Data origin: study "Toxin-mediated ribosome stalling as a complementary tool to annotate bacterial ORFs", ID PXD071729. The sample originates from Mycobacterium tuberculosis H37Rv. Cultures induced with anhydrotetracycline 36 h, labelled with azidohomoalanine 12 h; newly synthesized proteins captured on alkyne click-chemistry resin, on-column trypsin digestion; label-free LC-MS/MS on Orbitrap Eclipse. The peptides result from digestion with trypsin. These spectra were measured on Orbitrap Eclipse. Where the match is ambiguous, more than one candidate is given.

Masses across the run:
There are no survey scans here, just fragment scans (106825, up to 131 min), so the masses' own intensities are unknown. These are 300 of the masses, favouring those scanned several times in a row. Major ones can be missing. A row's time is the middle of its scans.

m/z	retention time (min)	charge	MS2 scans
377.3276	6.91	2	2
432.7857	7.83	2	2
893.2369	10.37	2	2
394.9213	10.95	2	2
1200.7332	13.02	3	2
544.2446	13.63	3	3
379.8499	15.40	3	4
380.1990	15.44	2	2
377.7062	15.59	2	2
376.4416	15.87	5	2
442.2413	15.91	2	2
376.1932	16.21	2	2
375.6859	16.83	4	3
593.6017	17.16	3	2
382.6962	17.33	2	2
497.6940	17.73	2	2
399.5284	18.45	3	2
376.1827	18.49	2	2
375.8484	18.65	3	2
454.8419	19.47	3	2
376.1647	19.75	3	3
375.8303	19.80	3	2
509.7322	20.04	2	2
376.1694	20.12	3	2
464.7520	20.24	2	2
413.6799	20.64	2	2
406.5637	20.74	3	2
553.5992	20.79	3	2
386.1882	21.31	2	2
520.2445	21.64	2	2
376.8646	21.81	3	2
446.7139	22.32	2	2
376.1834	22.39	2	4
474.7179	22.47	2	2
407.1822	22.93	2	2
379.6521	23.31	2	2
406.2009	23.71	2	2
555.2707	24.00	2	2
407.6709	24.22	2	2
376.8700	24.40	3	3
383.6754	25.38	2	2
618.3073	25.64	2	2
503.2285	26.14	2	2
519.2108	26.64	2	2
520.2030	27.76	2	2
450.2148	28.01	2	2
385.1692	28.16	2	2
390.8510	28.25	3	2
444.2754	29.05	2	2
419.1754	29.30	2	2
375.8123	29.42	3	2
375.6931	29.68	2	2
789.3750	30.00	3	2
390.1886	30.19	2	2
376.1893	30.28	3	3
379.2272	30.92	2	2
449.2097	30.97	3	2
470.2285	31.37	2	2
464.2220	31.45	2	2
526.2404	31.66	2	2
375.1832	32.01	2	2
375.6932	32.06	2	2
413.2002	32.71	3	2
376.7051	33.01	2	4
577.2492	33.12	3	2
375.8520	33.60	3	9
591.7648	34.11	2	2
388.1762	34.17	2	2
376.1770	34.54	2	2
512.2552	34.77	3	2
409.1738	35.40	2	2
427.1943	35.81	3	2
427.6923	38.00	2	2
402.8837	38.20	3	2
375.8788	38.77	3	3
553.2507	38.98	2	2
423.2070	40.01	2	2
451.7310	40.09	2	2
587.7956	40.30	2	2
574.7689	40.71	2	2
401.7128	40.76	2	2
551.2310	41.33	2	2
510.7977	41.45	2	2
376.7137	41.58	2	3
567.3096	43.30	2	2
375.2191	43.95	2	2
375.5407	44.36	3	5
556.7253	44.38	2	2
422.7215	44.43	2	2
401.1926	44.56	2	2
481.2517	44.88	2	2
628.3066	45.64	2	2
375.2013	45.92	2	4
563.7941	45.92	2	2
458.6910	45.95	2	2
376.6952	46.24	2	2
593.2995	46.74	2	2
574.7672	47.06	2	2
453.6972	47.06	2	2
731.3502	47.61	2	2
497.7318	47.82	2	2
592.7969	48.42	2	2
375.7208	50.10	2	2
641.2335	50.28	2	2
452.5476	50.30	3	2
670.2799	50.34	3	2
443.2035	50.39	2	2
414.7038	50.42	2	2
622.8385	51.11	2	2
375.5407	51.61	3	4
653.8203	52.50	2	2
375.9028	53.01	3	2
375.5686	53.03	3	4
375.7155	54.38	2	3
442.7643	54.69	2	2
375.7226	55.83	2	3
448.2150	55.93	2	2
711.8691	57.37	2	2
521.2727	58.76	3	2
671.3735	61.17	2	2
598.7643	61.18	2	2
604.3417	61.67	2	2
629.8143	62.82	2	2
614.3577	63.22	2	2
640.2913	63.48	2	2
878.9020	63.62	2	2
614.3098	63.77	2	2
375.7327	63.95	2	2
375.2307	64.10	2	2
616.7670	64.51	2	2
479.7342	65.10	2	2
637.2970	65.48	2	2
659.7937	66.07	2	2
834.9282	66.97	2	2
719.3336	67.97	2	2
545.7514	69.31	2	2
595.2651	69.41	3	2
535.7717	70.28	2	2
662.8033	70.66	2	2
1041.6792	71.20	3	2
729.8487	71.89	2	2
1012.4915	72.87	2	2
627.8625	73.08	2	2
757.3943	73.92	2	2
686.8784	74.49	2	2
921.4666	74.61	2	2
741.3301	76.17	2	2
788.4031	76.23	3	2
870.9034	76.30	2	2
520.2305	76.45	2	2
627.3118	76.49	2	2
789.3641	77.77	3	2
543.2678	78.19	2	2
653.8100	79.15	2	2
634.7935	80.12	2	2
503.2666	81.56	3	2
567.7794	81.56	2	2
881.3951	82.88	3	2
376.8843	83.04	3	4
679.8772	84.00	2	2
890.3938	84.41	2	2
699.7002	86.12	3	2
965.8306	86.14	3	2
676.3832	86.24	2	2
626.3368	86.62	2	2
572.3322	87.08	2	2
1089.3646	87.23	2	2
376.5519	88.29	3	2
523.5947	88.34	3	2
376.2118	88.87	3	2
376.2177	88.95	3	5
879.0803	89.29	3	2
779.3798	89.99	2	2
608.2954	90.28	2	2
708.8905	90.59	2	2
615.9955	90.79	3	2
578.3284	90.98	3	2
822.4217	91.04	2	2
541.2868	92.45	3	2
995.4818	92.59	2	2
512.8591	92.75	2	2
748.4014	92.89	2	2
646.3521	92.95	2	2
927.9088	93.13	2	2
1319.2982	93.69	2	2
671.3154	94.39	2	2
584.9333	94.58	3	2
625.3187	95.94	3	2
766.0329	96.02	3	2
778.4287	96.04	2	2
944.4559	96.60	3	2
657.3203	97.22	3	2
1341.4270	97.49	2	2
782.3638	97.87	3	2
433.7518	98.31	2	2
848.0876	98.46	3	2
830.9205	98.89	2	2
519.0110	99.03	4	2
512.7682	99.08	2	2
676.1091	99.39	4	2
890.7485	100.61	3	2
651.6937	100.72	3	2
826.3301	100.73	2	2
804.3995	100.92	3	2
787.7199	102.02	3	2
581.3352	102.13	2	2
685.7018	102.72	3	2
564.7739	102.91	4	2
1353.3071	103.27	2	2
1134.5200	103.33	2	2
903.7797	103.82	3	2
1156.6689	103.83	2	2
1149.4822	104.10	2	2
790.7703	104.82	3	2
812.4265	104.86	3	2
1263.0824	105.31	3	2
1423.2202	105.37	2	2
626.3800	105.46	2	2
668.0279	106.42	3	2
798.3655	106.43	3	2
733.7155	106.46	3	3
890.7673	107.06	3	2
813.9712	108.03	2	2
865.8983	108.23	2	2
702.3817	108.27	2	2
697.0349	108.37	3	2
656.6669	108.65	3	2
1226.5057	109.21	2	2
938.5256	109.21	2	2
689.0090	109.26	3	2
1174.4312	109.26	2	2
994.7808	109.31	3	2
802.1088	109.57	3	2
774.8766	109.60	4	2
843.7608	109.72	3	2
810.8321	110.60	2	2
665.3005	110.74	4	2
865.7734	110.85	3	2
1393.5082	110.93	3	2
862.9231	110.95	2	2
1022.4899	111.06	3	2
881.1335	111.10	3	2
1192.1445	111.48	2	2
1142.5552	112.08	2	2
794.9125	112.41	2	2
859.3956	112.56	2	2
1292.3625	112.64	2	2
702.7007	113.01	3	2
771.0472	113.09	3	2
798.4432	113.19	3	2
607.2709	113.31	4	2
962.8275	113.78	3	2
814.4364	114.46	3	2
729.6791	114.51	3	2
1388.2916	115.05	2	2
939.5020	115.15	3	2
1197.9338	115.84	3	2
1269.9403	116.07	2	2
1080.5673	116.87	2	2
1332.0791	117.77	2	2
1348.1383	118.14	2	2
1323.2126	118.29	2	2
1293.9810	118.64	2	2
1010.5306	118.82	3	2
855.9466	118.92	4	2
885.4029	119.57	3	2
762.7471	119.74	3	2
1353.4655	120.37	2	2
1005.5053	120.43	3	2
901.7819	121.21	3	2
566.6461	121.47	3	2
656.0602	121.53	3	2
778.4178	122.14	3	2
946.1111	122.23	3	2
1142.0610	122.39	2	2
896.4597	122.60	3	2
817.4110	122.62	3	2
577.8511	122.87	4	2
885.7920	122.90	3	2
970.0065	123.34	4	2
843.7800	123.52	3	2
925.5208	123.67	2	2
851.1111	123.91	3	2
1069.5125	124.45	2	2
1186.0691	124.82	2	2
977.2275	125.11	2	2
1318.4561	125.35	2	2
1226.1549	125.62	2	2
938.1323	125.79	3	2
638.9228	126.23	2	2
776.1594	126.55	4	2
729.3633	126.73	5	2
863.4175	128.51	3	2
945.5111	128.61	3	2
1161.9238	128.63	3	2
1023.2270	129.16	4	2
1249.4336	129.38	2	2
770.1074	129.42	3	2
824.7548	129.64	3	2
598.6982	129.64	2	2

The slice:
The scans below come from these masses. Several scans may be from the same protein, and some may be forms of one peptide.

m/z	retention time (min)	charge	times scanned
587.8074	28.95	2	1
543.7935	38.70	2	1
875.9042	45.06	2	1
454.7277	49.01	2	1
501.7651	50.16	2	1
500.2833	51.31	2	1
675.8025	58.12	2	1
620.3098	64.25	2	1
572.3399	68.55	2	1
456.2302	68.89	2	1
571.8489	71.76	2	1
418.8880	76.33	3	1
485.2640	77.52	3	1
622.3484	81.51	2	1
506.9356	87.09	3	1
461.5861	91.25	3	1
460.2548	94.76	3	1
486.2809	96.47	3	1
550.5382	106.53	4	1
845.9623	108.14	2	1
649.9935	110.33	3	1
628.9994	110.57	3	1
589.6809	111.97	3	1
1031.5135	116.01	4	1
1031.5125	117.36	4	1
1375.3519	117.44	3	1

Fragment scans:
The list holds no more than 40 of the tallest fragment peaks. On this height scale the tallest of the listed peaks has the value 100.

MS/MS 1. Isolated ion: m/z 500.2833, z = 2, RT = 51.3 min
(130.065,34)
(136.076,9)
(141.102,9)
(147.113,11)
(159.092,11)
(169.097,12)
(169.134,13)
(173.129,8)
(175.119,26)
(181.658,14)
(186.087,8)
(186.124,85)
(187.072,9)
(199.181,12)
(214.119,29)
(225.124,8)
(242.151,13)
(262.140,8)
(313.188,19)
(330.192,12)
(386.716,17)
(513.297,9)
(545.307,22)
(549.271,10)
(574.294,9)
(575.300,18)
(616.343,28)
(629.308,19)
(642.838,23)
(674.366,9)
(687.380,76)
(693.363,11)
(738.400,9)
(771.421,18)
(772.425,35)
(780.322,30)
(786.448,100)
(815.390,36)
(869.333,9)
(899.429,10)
Ranked matches:
1) NVVAAGLAER: 0.99
Ion assignments: 175.119 -> y1, 186.124 -> a2, 214.119 -> b2, 242.151 -> int(VAA), 313.188 -> b3, 545.307 -> y5, 616.343 -> y6, 687.380 -> y7, 786.448 -> y8

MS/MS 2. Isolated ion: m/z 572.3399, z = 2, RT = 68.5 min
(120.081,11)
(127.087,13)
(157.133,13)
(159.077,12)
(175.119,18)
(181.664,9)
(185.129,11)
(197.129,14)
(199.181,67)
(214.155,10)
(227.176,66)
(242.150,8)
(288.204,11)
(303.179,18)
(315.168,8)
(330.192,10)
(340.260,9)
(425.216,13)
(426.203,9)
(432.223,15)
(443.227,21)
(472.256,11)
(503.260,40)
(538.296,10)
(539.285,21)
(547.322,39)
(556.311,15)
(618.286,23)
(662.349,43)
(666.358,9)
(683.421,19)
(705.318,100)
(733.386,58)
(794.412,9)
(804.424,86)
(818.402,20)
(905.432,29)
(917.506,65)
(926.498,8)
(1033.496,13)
Ranked matches:
1) ILIAAN(deam)GTLTR: 0.99
Ion assignments: 157.133 -> int(IA-CO), 159.077 -> int(GT), 175.119 -> y1, 185.129 -> int(IA), 199.181 -> a2, 227.176 -> b2, 340.260 -> b3, 547.322 -> y5, 662.349 -> y6, 733.386 -> y7, 804.424 -> y8, 917.506 -> y9

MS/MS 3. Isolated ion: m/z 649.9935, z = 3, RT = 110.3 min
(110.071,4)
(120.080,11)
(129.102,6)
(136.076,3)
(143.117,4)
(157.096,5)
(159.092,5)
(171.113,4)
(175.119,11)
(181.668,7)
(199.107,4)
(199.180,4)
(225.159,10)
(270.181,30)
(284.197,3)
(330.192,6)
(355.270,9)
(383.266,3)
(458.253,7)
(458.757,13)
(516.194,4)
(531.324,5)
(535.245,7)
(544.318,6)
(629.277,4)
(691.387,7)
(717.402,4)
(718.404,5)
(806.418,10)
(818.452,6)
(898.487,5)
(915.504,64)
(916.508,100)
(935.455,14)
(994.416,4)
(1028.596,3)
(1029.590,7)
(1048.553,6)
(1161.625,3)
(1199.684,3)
Ranked matches:
1) ASLPSSDEIIEDFNAIAR: 0.90
Ion assignments: 120.080 -> imm(F), 175.119 -> y1, 544.318 -> y5, 691.387 -> y6, 806.418 -> y7, 935.455 -> y8, 1048.553 -> y9, 1161.625 -> y10
Looks chimeric with: VGLLPTWGLSVR (2+, m/z 649.39): 157.096 -> b2, 270.181 -> b3, 383.266 -> b4, 531.324 -> y5, 717.402 -> y6, 818.452 -> y7, 915.504 -> y8

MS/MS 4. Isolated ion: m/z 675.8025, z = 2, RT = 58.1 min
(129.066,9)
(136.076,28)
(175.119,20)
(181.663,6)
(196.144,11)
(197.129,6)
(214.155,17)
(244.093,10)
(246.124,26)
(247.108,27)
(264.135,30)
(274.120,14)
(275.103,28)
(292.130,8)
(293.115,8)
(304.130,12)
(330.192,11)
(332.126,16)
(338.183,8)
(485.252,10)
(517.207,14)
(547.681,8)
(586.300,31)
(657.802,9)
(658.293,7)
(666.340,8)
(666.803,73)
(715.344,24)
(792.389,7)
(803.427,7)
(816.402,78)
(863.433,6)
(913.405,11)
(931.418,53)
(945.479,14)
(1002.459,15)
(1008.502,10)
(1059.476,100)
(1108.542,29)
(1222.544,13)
Ranked matches:
1) QYGADTETFYR: 0.99
Ion assignments: 129.066 -> int(GA), 136.076 -> imm(Y), 175.119 -> y1, 244.093 -> int(GAD), 264.135 -> a2, 274.120 -> b2-H2O, 275.103 -> b2-NH3, 292.130 -> b2, 332.126 -> b3-NH3, 338.183 -> y2, 485.252 -> y3, 517.207 -> b5-H2O, 586.300 -> y4, 666.803 -> prec-H2O^2+, 715.344 -> y5, 913.405 -> y7-H2O, 931.418 -> y7, 1002.459 -> y8, 1059.476 -> y9, 1222.544 -> y10

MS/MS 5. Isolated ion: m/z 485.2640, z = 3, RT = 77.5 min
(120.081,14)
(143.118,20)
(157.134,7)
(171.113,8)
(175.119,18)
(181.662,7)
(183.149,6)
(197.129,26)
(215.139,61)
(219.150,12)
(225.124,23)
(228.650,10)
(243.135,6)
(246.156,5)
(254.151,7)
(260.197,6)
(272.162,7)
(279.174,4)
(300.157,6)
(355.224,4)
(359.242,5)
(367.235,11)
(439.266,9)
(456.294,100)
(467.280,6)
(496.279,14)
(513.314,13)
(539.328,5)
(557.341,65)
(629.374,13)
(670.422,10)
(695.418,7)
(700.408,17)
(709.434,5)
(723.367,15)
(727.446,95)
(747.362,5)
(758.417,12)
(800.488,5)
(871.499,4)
Ranked matches: unknown
Several fragments fit a peptide of similar m/z: ELGLTPLAR (2+, m/z 485.29): 175.119 -> y1, 243.135 -> b2, 246.156 -> y2, 300.157 -> b3, 359.242 -> y3, 456.294 -> y4, 557.341 -> y5, 670.422 -> y6, 727.446 -> y7

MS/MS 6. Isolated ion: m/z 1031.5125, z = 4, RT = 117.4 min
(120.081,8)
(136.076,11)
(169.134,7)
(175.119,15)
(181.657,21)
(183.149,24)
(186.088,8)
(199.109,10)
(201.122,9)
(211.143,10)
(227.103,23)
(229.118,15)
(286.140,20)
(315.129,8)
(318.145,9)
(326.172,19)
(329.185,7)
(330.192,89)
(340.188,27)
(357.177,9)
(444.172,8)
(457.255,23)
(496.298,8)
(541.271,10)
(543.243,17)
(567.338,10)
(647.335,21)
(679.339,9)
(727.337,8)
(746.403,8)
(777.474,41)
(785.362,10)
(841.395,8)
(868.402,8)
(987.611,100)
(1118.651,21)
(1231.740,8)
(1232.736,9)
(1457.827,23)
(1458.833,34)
Ranked matches:
1) VEGAADPLDSQGAGDQGLM(ox)FGYAINATPELMPLPIALAHR: 0.90
Ion assignments: 120.081 -> imm(F), 136.076 -> imm(Y), 175.119 -> y1, 183.149 -> int(PL-CO), 186.088 -> int(QG), 199.109 -> int(TP), 201.122 -> a2, 211.143 -> int(PL), 227.103 -> int(PE), 229.118 -> b2, 286.140 -> b3, 315.129 -> int(GAAD), 326.172 -> int(DPL), 329.185 -> a4, 340.188 -> int(PEL), 357.177 -> b4, 496.298 -> y4, 543.243 -> b6, 567.338 -> y5, 777.474 -> y7, 868.402 -> b9, 987.611 -> y9, 1118.651 -> y10, 1231.740 -> y11, 1232.736 -> y11 isotope, 1457.827 -> y13, 1458.833 -> y13 isotope

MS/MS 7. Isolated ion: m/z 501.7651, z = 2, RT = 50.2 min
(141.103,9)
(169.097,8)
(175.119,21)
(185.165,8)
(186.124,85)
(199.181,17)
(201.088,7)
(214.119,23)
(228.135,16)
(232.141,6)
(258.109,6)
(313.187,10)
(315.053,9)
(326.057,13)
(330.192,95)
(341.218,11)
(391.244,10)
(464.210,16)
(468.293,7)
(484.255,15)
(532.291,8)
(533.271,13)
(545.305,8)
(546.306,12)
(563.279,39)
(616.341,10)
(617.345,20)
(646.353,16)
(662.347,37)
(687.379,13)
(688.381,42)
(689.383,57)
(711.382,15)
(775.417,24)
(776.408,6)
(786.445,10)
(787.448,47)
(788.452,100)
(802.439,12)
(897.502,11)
Ranked matches:
1) AEGVLSVDGR: 0.90
Ion assignments: 175.119 -> y1, 201.088 -> b2, 232.141 -> y2, 258.109 -> b3, 533.271 -> y5, 646.353 -> y6, 802.439 -> y8
Looks chimeric with: NVVAAGLAER (2+, m/z 500.28): 214.119 -> b2, 313.187 -> b3, 545.305 -> y5, 616.341 -> y6, 687.379 -> y7, 786.445 -> y8

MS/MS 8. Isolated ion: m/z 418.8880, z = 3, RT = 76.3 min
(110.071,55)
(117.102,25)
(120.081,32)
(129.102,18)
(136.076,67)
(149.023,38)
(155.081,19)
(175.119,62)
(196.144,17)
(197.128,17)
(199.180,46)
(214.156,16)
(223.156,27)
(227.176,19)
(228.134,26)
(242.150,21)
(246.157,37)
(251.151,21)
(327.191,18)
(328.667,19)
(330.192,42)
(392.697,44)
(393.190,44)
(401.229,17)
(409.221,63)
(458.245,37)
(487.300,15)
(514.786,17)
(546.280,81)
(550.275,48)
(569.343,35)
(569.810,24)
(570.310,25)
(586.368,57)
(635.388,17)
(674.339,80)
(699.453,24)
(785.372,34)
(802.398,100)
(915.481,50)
Ranked matches:
1) IIVDTYGGW(kyn)AR: 0.35
2) something else: 0.65
Ion assignments: 136.076 -> imm(Y), 175.119 -> y1, 199.180 -> a2, 227.176 -> b2, 246.157 -> y2, 550.275 -> y5

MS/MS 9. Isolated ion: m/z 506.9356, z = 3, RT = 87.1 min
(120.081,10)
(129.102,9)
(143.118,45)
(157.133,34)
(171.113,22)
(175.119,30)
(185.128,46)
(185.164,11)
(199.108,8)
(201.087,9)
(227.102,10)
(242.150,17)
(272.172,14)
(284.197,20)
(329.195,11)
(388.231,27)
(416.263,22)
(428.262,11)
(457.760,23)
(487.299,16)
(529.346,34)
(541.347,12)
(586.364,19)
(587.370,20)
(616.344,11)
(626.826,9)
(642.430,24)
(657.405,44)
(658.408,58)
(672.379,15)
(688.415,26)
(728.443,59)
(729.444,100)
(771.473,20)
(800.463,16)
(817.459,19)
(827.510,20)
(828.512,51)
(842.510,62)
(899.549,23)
Ranked matches:
1) LSEFEQLGQVGVGR: 0.90
Ion assignments: 120.081 -> imm(F), 175.119 -> y1, 388.231 -> y4, 487.299 -> y5, 672.379 -> y7
Looks chimeric with: AVAELLAVAR (2+, m/z 506.81): 171.113 -> b2, 242.150 -> b3, 416.263 -> y4, 529.346 -> y5, 642.430 -> y6, 771.473 -> y7, 842.510 -> y8

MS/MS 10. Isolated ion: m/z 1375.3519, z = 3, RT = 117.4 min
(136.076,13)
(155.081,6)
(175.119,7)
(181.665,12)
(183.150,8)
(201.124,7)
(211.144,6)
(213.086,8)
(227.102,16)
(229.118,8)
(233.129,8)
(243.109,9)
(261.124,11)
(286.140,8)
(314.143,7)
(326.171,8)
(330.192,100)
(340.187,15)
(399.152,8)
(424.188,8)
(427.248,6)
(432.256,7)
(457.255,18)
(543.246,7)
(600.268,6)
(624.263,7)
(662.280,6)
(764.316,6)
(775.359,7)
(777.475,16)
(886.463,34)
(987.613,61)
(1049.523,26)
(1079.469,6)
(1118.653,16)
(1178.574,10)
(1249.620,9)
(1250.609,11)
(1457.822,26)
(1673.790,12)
Ranked matches:
1) VEGAADPLDSQGAGDQGLM(ox)FGYAINATPELMPLPIALAHR isolated at M+1: 0.60
2) something else: 0.40
Ion assignments: 136.076 -> imm(Y), 175.119 -> y1, 201.124 -> a2, 229.118 -> b2, 286.140 -> b3, 326.171 -> int(DPL), 340.187 -> int(PEL), 543.246 -> b6, 777.475 -> y7, 987.613 -> y9, 1118.653 -> y10, 1457.822 -> y13

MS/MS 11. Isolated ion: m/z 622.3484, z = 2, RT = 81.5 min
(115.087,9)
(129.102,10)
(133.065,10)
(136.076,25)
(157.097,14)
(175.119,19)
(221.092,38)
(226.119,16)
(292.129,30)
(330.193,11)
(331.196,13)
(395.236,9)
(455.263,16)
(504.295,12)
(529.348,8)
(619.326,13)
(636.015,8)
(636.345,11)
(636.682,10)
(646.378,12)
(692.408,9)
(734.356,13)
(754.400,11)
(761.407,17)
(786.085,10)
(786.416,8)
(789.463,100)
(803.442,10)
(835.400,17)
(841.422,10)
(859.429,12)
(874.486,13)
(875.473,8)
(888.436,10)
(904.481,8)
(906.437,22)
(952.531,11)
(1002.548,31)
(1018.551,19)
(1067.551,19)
Ranked matches:
1) AAVGALDGSLLEK: 0.90
Ion assignments: 115.087 -> a2, 129.102 -> y1-H2O, 646.378 -> y6, 761.407 -> y7, 874.486 -> y8, 1002.548 -> y10
Looks chimeric with: YGAYPYAIAVR (2+, m/z 622.33): 175.119 -> y1, 221.092 -> b2, 292.129 -> b3, 529.348 -> y5, 692.408 -> y6, 789.463 -> y7, 952.531 -> y8

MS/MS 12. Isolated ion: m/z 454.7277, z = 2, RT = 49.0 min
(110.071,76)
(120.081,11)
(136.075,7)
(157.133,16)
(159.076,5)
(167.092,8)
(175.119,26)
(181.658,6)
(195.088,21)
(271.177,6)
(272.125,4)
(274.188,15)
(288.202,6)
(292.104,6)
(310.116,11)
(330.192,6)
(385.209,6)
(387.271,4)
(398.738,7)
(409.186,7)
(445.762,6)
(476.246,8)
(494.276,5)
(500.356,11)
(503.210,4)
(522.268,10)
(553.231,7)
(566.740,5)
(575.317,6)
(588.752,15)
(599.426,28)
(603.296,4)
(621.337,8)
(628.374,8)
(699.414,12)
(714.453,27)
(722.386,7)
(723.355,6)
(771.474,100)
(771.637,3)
Ranked matches:
1) DAFVSDVR: 0.90
Ion assignments: 120.081 -> imm(F), 159.076 -> a2, 175.119 -> y1, 274.188 -> y2, 476.246 -> y4, 575.317 -> y5, 722.386 -> y6
Looks chimeric with: HGDVLVIR (2+, m/z 454.77): 195.088 -> b2, 288.202 -> y2, 310.116 -> b3, 387.271 -> y3, 409.186 -> b4, 500.356 -> y4, 522.268 -> b5, 599.426 -> y5, 621.337 -> b6, 714.453 -> y6, 771.474 -> y7

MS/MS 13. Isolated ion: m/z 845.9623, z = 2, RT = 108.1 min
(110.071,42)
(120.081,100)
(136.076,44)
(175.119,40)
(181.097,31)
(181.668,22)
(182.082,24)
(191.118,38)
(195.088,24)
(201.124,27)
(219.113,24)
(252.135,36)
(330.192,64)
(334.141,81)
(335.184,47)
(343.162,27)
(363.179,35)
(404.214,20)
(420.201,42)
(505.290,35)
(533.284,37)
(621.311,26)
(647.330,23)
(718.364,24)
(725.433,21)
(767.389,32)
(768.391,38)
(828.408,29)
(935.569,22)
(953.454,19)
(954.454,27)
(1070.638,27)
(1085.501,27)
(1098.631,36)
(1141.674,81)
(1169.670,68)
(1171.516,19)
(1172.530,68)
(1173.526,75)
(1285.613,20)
Ranked matches:
1) DLNLLRPIYAPTAAY: 0.90
Ion assignments: 136.076 -> imm(Y), 182.082 -> y1, 201.124 -> a2, 343.162 -> b3, 725.433 -> b6, 935.569 -> b8, 1070.638 -> a9, 1098.631 -> b9, 1141.674 -> a10, 1169.670 -> b10

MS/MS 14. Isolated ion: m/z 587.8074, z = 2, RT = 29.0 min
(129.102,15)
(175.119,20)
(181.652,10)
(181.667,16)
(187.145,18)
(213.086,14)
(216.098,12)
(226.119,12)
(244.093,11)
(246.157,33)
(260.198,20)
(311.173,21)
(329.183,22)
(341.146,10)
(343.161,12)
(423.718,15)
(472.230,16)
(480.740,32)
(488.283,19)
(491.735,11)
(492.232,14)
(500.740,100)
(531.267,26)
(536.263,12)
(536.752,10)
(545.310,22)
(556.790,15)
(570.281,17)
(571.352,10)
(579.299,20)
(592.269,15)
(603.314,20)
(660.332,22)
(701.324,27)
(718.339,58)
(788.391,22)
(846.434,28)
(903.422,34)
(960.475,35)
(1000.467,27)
Ranked matches:
1) LTNKDDLEAR: 0.99
Ion assignments: 175.119 -> y1, 187.145 -> a2, 216.098 -> int(TN), 246.157 -> y2, 311.173 -> b3-H2O, 329.183 -> b3, 423.718 -> y7^2+, 472.230 -> y8-NH3^2+, 480.740 -> y8^2+, 488.283 -> y4, 531.267 -> y9^2+, 579.299 -> prec-NH3^2+, 603.314 -> y5, 718.339 -> y6, 846.434 -> y7, 960.475 -> y8
Looks chimeric with: SSPDQDEIQR (2+, m/z 587.77): 545.310 -> y4, 660.332 -> y5, 788.391 -> y6, 903.422 -> y7, 1000.467 -> y8

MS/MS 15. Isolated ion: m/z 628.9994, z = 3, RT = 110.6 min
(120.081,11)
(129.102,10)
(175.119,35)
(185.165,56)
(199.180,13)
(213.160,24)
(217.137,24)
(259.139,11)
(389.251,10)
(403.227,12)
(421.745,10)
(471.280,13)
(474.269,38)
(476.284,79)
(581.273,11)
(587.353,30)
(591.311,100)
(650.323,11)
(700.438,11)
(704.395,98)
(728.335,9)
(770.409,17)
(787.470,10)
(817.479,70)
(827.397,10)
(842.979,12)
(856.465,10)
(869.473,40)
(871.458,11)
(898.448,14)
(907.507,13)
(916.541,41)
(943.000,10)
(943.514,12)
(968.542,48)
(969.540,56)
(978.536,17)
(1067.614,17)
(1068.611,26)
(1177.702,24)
Ranked matches:
1) NSEHLFVAAESLIAIDR: 0.99
Ion assignments: 120.081 -> imm(F), 175.119 -> y1, 403.227 -> y3, 474.269 -> y4, 581.273 -> b5, 587.353 -> y5, 700.438 -> y6, 728.335 -> b6, 787.470 -> y7, 827.397 -> b7, 898.448 -> b8, 943.000 -> prec^2+, 969.540 -> y9-H2O
Looks chimeric with: LVEQGKDVVVLLDSITR (3+, m/z 628.70): 213.160 -> b2, 389.251 -> y3, 476.284 -> y4, 591.311 -> y5, 704.395 -> y6, 770.409 -> b7, 817.479 -> y7, 869.473 -> b8, 968.542 -> b9, 1067.614 -> b10

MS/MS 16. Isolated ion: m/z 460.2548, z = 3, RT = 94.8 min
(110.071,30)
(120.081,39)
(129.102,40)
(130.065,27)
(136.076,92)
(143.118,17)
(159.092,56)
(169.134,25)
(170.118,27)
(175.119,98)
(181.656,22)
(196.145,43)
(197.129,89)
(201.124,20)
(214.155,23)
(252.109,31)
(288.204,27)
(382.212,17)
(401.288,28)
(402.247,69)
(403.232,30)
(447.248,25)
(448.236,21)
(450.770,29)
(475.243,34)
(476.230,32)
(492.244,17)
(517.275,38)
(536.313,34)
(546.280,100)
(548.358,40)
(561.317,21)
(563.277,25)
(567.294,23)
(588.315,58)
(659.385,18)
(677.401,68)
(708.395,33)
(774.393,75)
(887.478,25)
Ranked matches:
1) KIIVDTYGGWAR: 0.90
Ion assignments: 136.076 -> imm(Y), 159.092 -> imm(W), 169.134 -> b3-H2O^2+, 175.119 -> y1, 546.280 -> y5, 567.294 -> b10^2+
Looks chimeric with: QLGGHIWADGGIR (3+, m/z 460.58): 288.204 -> y2, 402.247 -> y4, 517.275 -> y5, 774.393 -> y7, 887.478 -> y8

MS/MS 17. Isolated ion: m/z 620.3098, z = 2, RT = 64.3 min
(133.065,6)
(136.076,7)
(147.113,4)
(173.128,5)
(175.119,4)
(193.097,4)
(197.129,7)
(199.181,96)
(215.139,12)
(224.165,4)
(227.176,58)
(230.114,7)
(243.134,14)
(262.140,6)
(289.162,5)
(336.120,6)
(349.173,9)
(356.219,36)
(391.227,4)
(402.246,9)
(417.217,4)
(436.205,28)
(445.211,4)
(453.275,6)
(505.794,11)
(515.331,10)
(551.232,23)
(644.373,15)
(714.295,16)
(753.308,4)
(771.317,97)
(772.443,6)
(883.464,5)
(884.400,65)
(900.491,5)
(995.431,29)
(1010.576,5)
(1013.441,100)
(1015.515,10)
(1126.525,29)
Ranked matches:
1) ILEIGYDSSDK: 0.99
Ion assignments: 136.076 -> imm(Y), 147.113 -> y1, 199.181 -> a2, 215.139 -> int(LE-CO), 227.176 -> b2, 243.134 -> int(LE), 262.140 -> y2, 336.120 -> int(GYD), 349.173 -> y3, 356.219 -> b3, 436.205 -> y4, 551.232 -> y5, 714.295 -> y6, 753.308 -> y7-H2O, 771.317 -> y7, 884.400 -> y8, 995.431 -> y9-H2O, 1013.441 -> y9, 1126.525 -> y10
Looks chimeric with: TQSQTVTVDQQEILNR (3+, m/z 620.65): 175.119 -> y1, 230.114 -> b2, 289.162 -> y2, 402.246 -> y3, 515.331 -> y4, 644.373 -> y5, 900.491 -> y7, 1015.515 -> y8

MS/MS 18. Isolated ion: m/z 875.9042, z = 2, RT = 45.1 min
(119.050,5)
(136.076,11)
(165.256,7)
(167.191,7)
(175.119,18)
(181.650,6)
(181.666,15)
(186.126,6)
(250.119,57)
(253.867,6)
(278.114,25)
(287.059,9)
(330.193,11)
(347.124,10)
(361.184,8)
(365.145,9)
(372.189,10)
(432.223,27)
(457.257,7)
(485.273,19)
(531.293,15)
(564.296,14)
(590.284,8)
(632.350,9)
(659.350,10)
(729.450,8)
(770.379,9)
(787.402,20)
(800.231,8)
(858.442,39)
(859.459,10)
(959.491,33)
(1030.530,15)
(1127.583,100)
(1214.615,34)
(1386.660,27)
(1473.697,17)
Ranked matches:
1) NYSGDSPATAQQVAADR: 0.99
Ion assignments: 136.076 -> imm(Y), 175.119 -> y1, 250.119 -> a2, 278.114 -> b2, 361.184 -> y3, 365.145 -> b3, 372.189 -> int(ATAQ), 432.223 -> y4, 531.293 -> y5, 564.296 -> y11^2+, 659.350 -> y6, 770.379 -> y7-NH3, 787.402 -> y7, 858.442 -> y8, 959.491 -> y9, 1030.530 -> y10, 1127.583 -> y11, 1214.615 -> y12, 1386.660 -> y14, 1473.697 -> y15

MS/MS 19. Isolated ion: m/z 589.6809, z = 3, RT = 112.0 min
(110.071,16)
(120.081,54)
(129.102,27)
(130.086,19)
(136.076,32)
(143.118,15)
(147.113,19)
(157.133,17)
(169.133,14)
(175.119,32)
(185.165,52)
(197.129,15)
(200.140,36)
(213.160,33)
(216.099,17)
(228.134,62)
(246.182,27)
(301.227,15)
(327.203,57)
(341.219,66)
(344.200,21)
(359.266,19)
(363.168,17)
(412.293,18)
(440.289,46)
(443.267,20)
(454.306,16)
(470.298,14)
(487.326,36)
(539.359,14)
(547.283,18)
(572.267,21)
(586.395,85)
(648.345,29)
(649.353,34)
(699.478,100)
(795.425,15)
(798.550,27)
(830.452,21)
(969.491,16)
Ranked matches:
1) VLNIVADDEVIVQIVK: 0.99
Ion assignments: 129.102 -> y1-H2O, 130.086 -> y1-NH3, 147.113 -> y1, 185.165 -> a2, 200.140 -> int(LN-CO), 213.160 -> b2, 228.134 -> int(LN), 246.182 -> y2, 327.203 -> b3, 341.219 -> int(LNI), 359.266 -> y3, 412.293 -> a4, 440.289 -> b4, 454.306 -> int(IVQI), 470.298 -> y4-NH3, 487.326 -> y4, 539.359 -> b5, 586.395 -> y5, 699.478 -> y6, 798.550 -> y7, 969.491 -> b9

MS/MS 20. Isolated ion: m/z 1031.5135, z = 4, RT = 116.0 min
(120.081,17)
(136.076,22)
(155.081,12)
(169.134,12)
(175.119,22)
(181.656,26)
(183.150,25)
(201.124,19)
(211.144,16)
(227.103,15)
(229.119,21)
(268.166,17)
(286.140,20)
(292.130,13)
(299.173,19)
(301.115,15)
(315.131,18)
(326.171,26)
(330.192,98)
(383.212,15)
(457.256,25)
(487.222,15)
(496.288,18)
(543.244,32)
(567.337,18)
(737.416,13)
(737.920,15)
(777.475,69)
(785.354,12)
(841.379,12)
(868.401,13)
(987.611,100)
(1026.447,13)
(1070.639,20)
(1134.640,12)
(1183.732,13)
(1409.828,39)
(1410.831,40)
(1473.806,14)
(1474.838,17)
Same precursor as scan 6. A modification may sit on another residue here, which would move the fragments between the two sites. Shared peaks include scan 6's b2, b3, b6, b9, y1, y5, y7 and y9.
Ranked matches:
1) VEGAADPLDSQGAGDQGLMFGYAINATPELM(ox)PLPIALAHR: 0.90
Ion assignments: 120.081 -> imm(F), 136.076 -> imm(Y), 175.119 -> y1, 183.150 -> int(PL-CO), 201.124 -> a2, 211.144 -> int(PL), 227.103 -> int(PE), 229.119 -> b2, 286.140 -> b3, 292.130 -> int(GYA), 299.173 -> int(QGL), 301.115 -> int(GDQ), 315.131 -> int(GAAD), 326.171 -> int(DPL), 383.212 -> y3, 487.222 -> int(PELM(ox)), 543.244 -> b6, 567.337 -> y5, 737.416 -> y13^2+, 737.920 -> y13^2+ isotope, 777.475 -> y7, 868.401 -> b9, 987.611 -> y9, 1134.640 -> y10, 1183.732 -> y11-CH4SO, 1409.828 -> y13-CH4SO, 1410.831 -> y13-CH4SO isotope

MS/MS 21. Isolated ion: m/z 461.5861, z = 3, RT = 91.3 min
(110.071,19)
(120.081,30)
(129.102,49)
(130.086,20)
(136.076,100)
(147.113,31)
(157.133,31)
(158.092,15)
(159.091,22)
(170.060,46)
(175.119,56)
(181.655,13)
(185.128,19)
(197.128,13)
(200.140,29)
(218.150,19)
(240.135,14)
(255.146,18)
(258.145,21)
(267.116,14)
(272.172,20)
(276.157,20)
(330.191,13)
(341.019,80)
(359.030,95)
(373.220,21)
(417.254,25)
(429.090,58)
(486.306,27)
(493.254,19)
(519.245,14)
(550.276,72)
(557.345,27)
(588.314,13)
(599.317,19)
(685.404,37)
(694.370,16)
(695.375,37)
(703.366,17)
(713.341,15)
Ranked matches:
1) KIIVDTYGGW(kyn)AR: 0.40
2) something else: 0.60
Ion assignments: 136.076 -> imm(Y), 158.092 -> y1-NH3, 159.091 -> imm(W), 175.119 -> y1, 493.254 -> y4, 550.276 -> y5, 713.341 -> y6

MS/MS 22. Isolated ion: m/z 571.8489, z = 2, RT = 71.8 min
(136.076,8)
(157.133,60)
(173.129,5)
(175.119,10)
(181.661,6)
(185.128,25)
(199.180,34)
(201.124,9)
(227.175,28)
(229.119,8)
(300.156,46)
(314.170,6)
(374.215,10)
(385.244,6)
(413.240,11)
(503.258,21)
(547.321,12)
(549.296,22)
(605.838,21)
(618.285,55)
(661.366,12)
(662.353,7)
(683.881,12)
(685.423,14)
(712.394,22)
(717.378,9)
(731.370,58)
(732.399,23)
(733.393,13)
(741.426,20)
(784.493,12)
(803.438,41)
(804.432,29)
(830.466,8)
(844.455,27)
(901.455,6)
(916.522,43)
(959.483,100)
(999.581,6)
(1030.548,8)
Compared with scan 2, this peptide measures about 0.98 Da lighter. The peaks in common include that scan's b2, y1 and y5. Moved by the same mass: that scan's y6 to 661.366, y7 to 732.399, y8 to 803.438, y9 to 916.522.
Ranked matches:
1) ILIAANGTLTR: 0.99
Ion assignments: 175.119 -> y1, 199.180 -> a2, 227.175 -> b2, 547.321 -> y5, 661.366 -> y6, 732.399 -> y7, 803.438 -> y8, 916.522 -> y9
Looks chimeric with: LAELEEALQK (2+, m/z 572.32): 185.128 -> b2, 314.170 -> b3, 717.378 -> y6, 830.466 -> y7, 1030.548 -> y9

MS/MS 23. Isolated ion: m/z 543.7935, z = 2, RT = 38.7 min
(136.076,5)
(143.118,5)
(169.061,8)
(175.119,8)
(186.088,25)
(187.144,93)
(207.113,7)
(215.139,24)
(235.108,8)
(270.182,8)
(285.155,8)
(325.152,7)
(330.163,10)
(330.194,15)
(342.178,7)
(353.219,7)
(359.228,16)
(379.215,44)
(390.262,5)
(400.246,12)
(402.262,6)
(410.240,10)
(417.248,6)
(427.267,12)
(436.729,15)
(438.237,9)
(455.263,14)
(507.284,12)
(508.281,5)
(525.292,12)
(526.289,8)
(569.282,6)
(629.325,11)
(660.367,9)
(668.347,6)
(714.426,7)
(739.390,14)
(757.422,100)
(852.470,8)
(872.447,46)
Ranked matches:
1) TLDPDIREK: 0.90
Ion assignments: 187.144 -> a2, 215.139 -> b2, 330.163 -> b3, 379.215 -> y6^2+, 436.729 -> y7^2+, 660.367 -> y5, 757.422 -> y6, 872.447 -> y7

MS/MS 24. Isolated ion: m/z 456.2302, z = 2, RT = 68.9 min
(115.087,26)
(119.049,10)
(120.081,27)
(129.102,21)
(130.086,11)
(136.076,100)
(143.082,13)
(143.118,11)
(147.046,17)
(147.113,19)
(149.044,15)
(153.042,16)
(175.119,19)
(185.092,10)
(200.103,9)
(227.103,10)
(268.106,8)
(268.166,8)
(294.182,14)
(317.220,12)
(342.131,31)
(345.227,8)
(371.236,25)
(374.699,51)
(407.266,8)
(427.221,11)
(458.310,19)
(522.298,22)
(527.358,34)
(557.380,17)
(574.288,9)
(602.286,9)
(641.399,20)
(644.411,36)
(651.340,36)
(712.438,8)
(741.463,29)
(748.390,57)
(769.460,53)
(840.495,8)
Ranked matches:
1) YPEDLFK: 0.99
Ion assignments: 120.081 -> imm(F), 129.102 -> y1-H2O, 130.086 -> y1-NH3, 136.076 -> imm(Y), 147.113 -> y1, 294.182 -> y2, 342.131 -> int(PED), 374.699 -> y6^2+, 407.266 -> y3, 522.298 -> y4, 602.286 -> int(PEDLF), 651.340 -> y5, 748.390 -> y6
Looks chimeric with: VAPSVLLGR (2+, m/z 456.29): 175.119 -> y1, 268.166 -> b3, 345.227 -> y3, 458.310 -> y4, 557.380 -> y5, 644.411 -> y6, 741.463 -> y7

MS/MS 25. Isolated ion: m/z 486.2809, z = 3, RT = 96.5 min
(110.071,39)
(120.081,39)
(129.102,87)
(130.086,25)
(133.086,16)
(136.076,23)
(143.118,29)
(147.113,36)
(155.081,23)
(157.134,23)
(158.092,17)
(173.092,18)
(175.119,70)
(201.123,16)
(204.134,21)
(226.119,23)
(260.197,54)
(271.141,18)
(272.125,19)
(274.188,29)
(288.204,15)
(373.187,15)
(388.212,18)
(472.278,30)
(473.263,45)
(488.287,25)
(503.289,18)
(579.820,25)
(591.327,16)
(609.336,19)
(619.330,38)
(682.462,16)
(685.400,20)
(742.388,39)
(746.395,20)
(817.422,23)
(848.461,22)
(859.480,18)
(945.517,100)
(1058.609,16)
Ranked matches:
1) KNGVLPYLRPDGK: 0.99
Ion assignments: 129.102 -> y1-H2O, 130.086 -> y1-NH3, 136.076 -> imm(Y), 147.113 -> y1, 204.134 -> y2, 226.119 -> b2-NH3, 271.141 -> int(NGV), 473.263 -> y8^2+, 685.400 -> y6, 742.388 -> int(PYLRPD), 848.461 -> y7, 945.517 -> y8, 1058.609 -> y9

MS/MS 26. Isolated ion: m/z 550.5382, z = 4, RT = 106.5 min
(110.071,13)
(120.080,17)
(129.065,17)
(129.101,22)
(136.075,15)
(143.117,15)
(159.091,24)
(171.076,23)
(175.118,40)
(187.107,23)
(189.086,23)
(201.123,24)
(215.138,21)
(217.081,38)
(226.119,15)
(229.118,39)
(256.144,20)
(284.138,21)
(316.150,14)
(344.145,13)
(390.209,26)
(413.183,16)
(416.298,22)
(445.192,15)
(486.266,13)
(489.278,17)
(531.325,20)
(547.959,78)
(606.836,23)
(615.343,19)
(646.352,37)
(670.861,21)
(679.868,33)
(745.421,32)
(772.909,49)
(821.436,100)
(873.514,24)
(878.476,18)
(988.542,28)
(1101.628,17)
Ranked matches:
1) TDVELPWEQLDKVDDLKR: 0.99
Ion assignments: 159.091 -> imm(W), 175.118 -> y1, 189.086 -> a2, 201.123 -> int(VE-CO), 217.081 -> b2, 229.118 -> int(VE), 256.144 -> int(PW-CO), 284.138 -> int(PW), 316.150 -> b3, 344.145 -> int(DVE), 413.183 -> int(PWE), 416.298 -> y3, 445.192 -> b4, 486.266 -> y8-NH3^2+, 531.325 -> y4, 547.959 -> y13^3+, 606.836 -> y10-NH3^2+, 615.343 -> y10^2+, 646.352 -> y5, 670.861 -> y11-H2O^2+, 679.868 -> y11^2+, 745.421 -> y6, 772.909 -> y12^2+, 821.436 -> y13^2+, 873.514 -> y7, 988.542 -> y8, 1101.628 -> y9

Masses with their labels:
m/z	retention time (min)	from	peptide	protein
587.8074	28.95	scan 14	LTNKDDLEAR	csm3
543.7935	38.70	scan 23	TLDPDIREK	metK
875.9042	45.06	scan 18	NYSGDSPATAQQVAADR	Rv3193c
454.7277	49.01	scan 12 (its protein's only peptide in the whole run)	DAFVSDVR	ccdA (rests on one peptide)
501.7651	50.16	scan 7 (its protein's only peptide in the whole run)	AEGVLSVDGR	Possible DNA-methyltransferase (Modification methylase) (O05862) (rests on one peptide)
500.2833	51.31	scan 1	NVVAAGLAER	metK
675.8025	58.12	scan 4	QYGADTETFYR	csm3
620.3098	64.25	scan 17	ILEIGYDSSDK	metK
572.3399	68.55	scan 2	ILIAAN(deam)GTLTR	Rv2949c
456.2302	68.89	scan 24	YPEDLFK	Rv3193c
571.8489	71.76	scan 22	ILIAANGTLTR	Rv2949c
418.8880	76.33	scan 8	IIVDTYGGW(kyn)AR (only a guess)	metK, if the peptide is right
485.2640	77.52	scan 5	not assigned	-
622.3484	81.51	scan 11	AAVGALDGSLLEK	csm3
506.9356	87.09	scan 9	LSEFEQLGQVGVGR	Rv2949c
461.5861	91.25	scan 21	KIIVDTYGGW(kyn)AR (only a guess)	metK, if the peptide is right
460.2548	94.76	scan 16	KIIVDTYGGWAR	metK
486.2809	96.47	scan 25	KNGVLPYLRPDGK	metK
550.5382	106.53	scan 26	TDVELPWEQLDKVDDLKR	metK
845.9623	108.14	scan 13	DLNLLRPIYAPTAAY	metK
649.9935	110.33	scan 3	ASLPSSDEIIEDFNAIAR	csm3
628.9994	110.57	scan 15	NSEHLFVAAESLIAIDR	Rv2949c
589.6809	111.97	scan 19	VLNIVADDEVIVQIVK	Rv2949c
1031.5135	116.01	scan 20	VEGAADPLDSQGAGDQGLMFGYAINATPELM(ox)PLPIALAHR	metK
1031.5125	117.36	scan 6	VEGAADPLDSQGAGDQGLM(ox)FGYAINATPELMPLPIALAHR	metK
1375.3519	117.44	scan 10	VEGAADPLDSQGAGDQGLM(ox)FGYAINATPELMPLPIALAHR isolated at M+1 (uncertain)	metK, if the peptide is right

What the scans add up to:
- Scans 1, 6, 13, 16, 17, 20, 23, 25 and 26: 8 peptides of S-adenosylmethionine synthase (metK, P9WGV1). These scans cover residues 78-88, 120-159, 169-181, 214-222, 266-277, 305-314, 364-378 and 384-401 of its 403 residues. Scans 8, 10 and 21 may belong here too.
- Scans 2, 9, 15, 19 and 22: 4 peptides of Chorismate pyruvate-lyase (Rv2949c, P9WIC5). These scans cover residues 20-46, 56-69 and 81-97 of its 199 residues.
- Scans 3, 4, 11 and 14: 4 peptides of CRISPR system Cms endoribonuclease Csm3 (csm3, P9WJF9). These scans cover residues 65-75, 106-115, 169-186 and 216-228 of its 236 residues.
- Scans 18 and 24: 2 peptides of UPF0182 protein Rv3193c (Rv3193c, P9WFL3). These scans cover residues 346-362 and 698-704 of its 992 residues.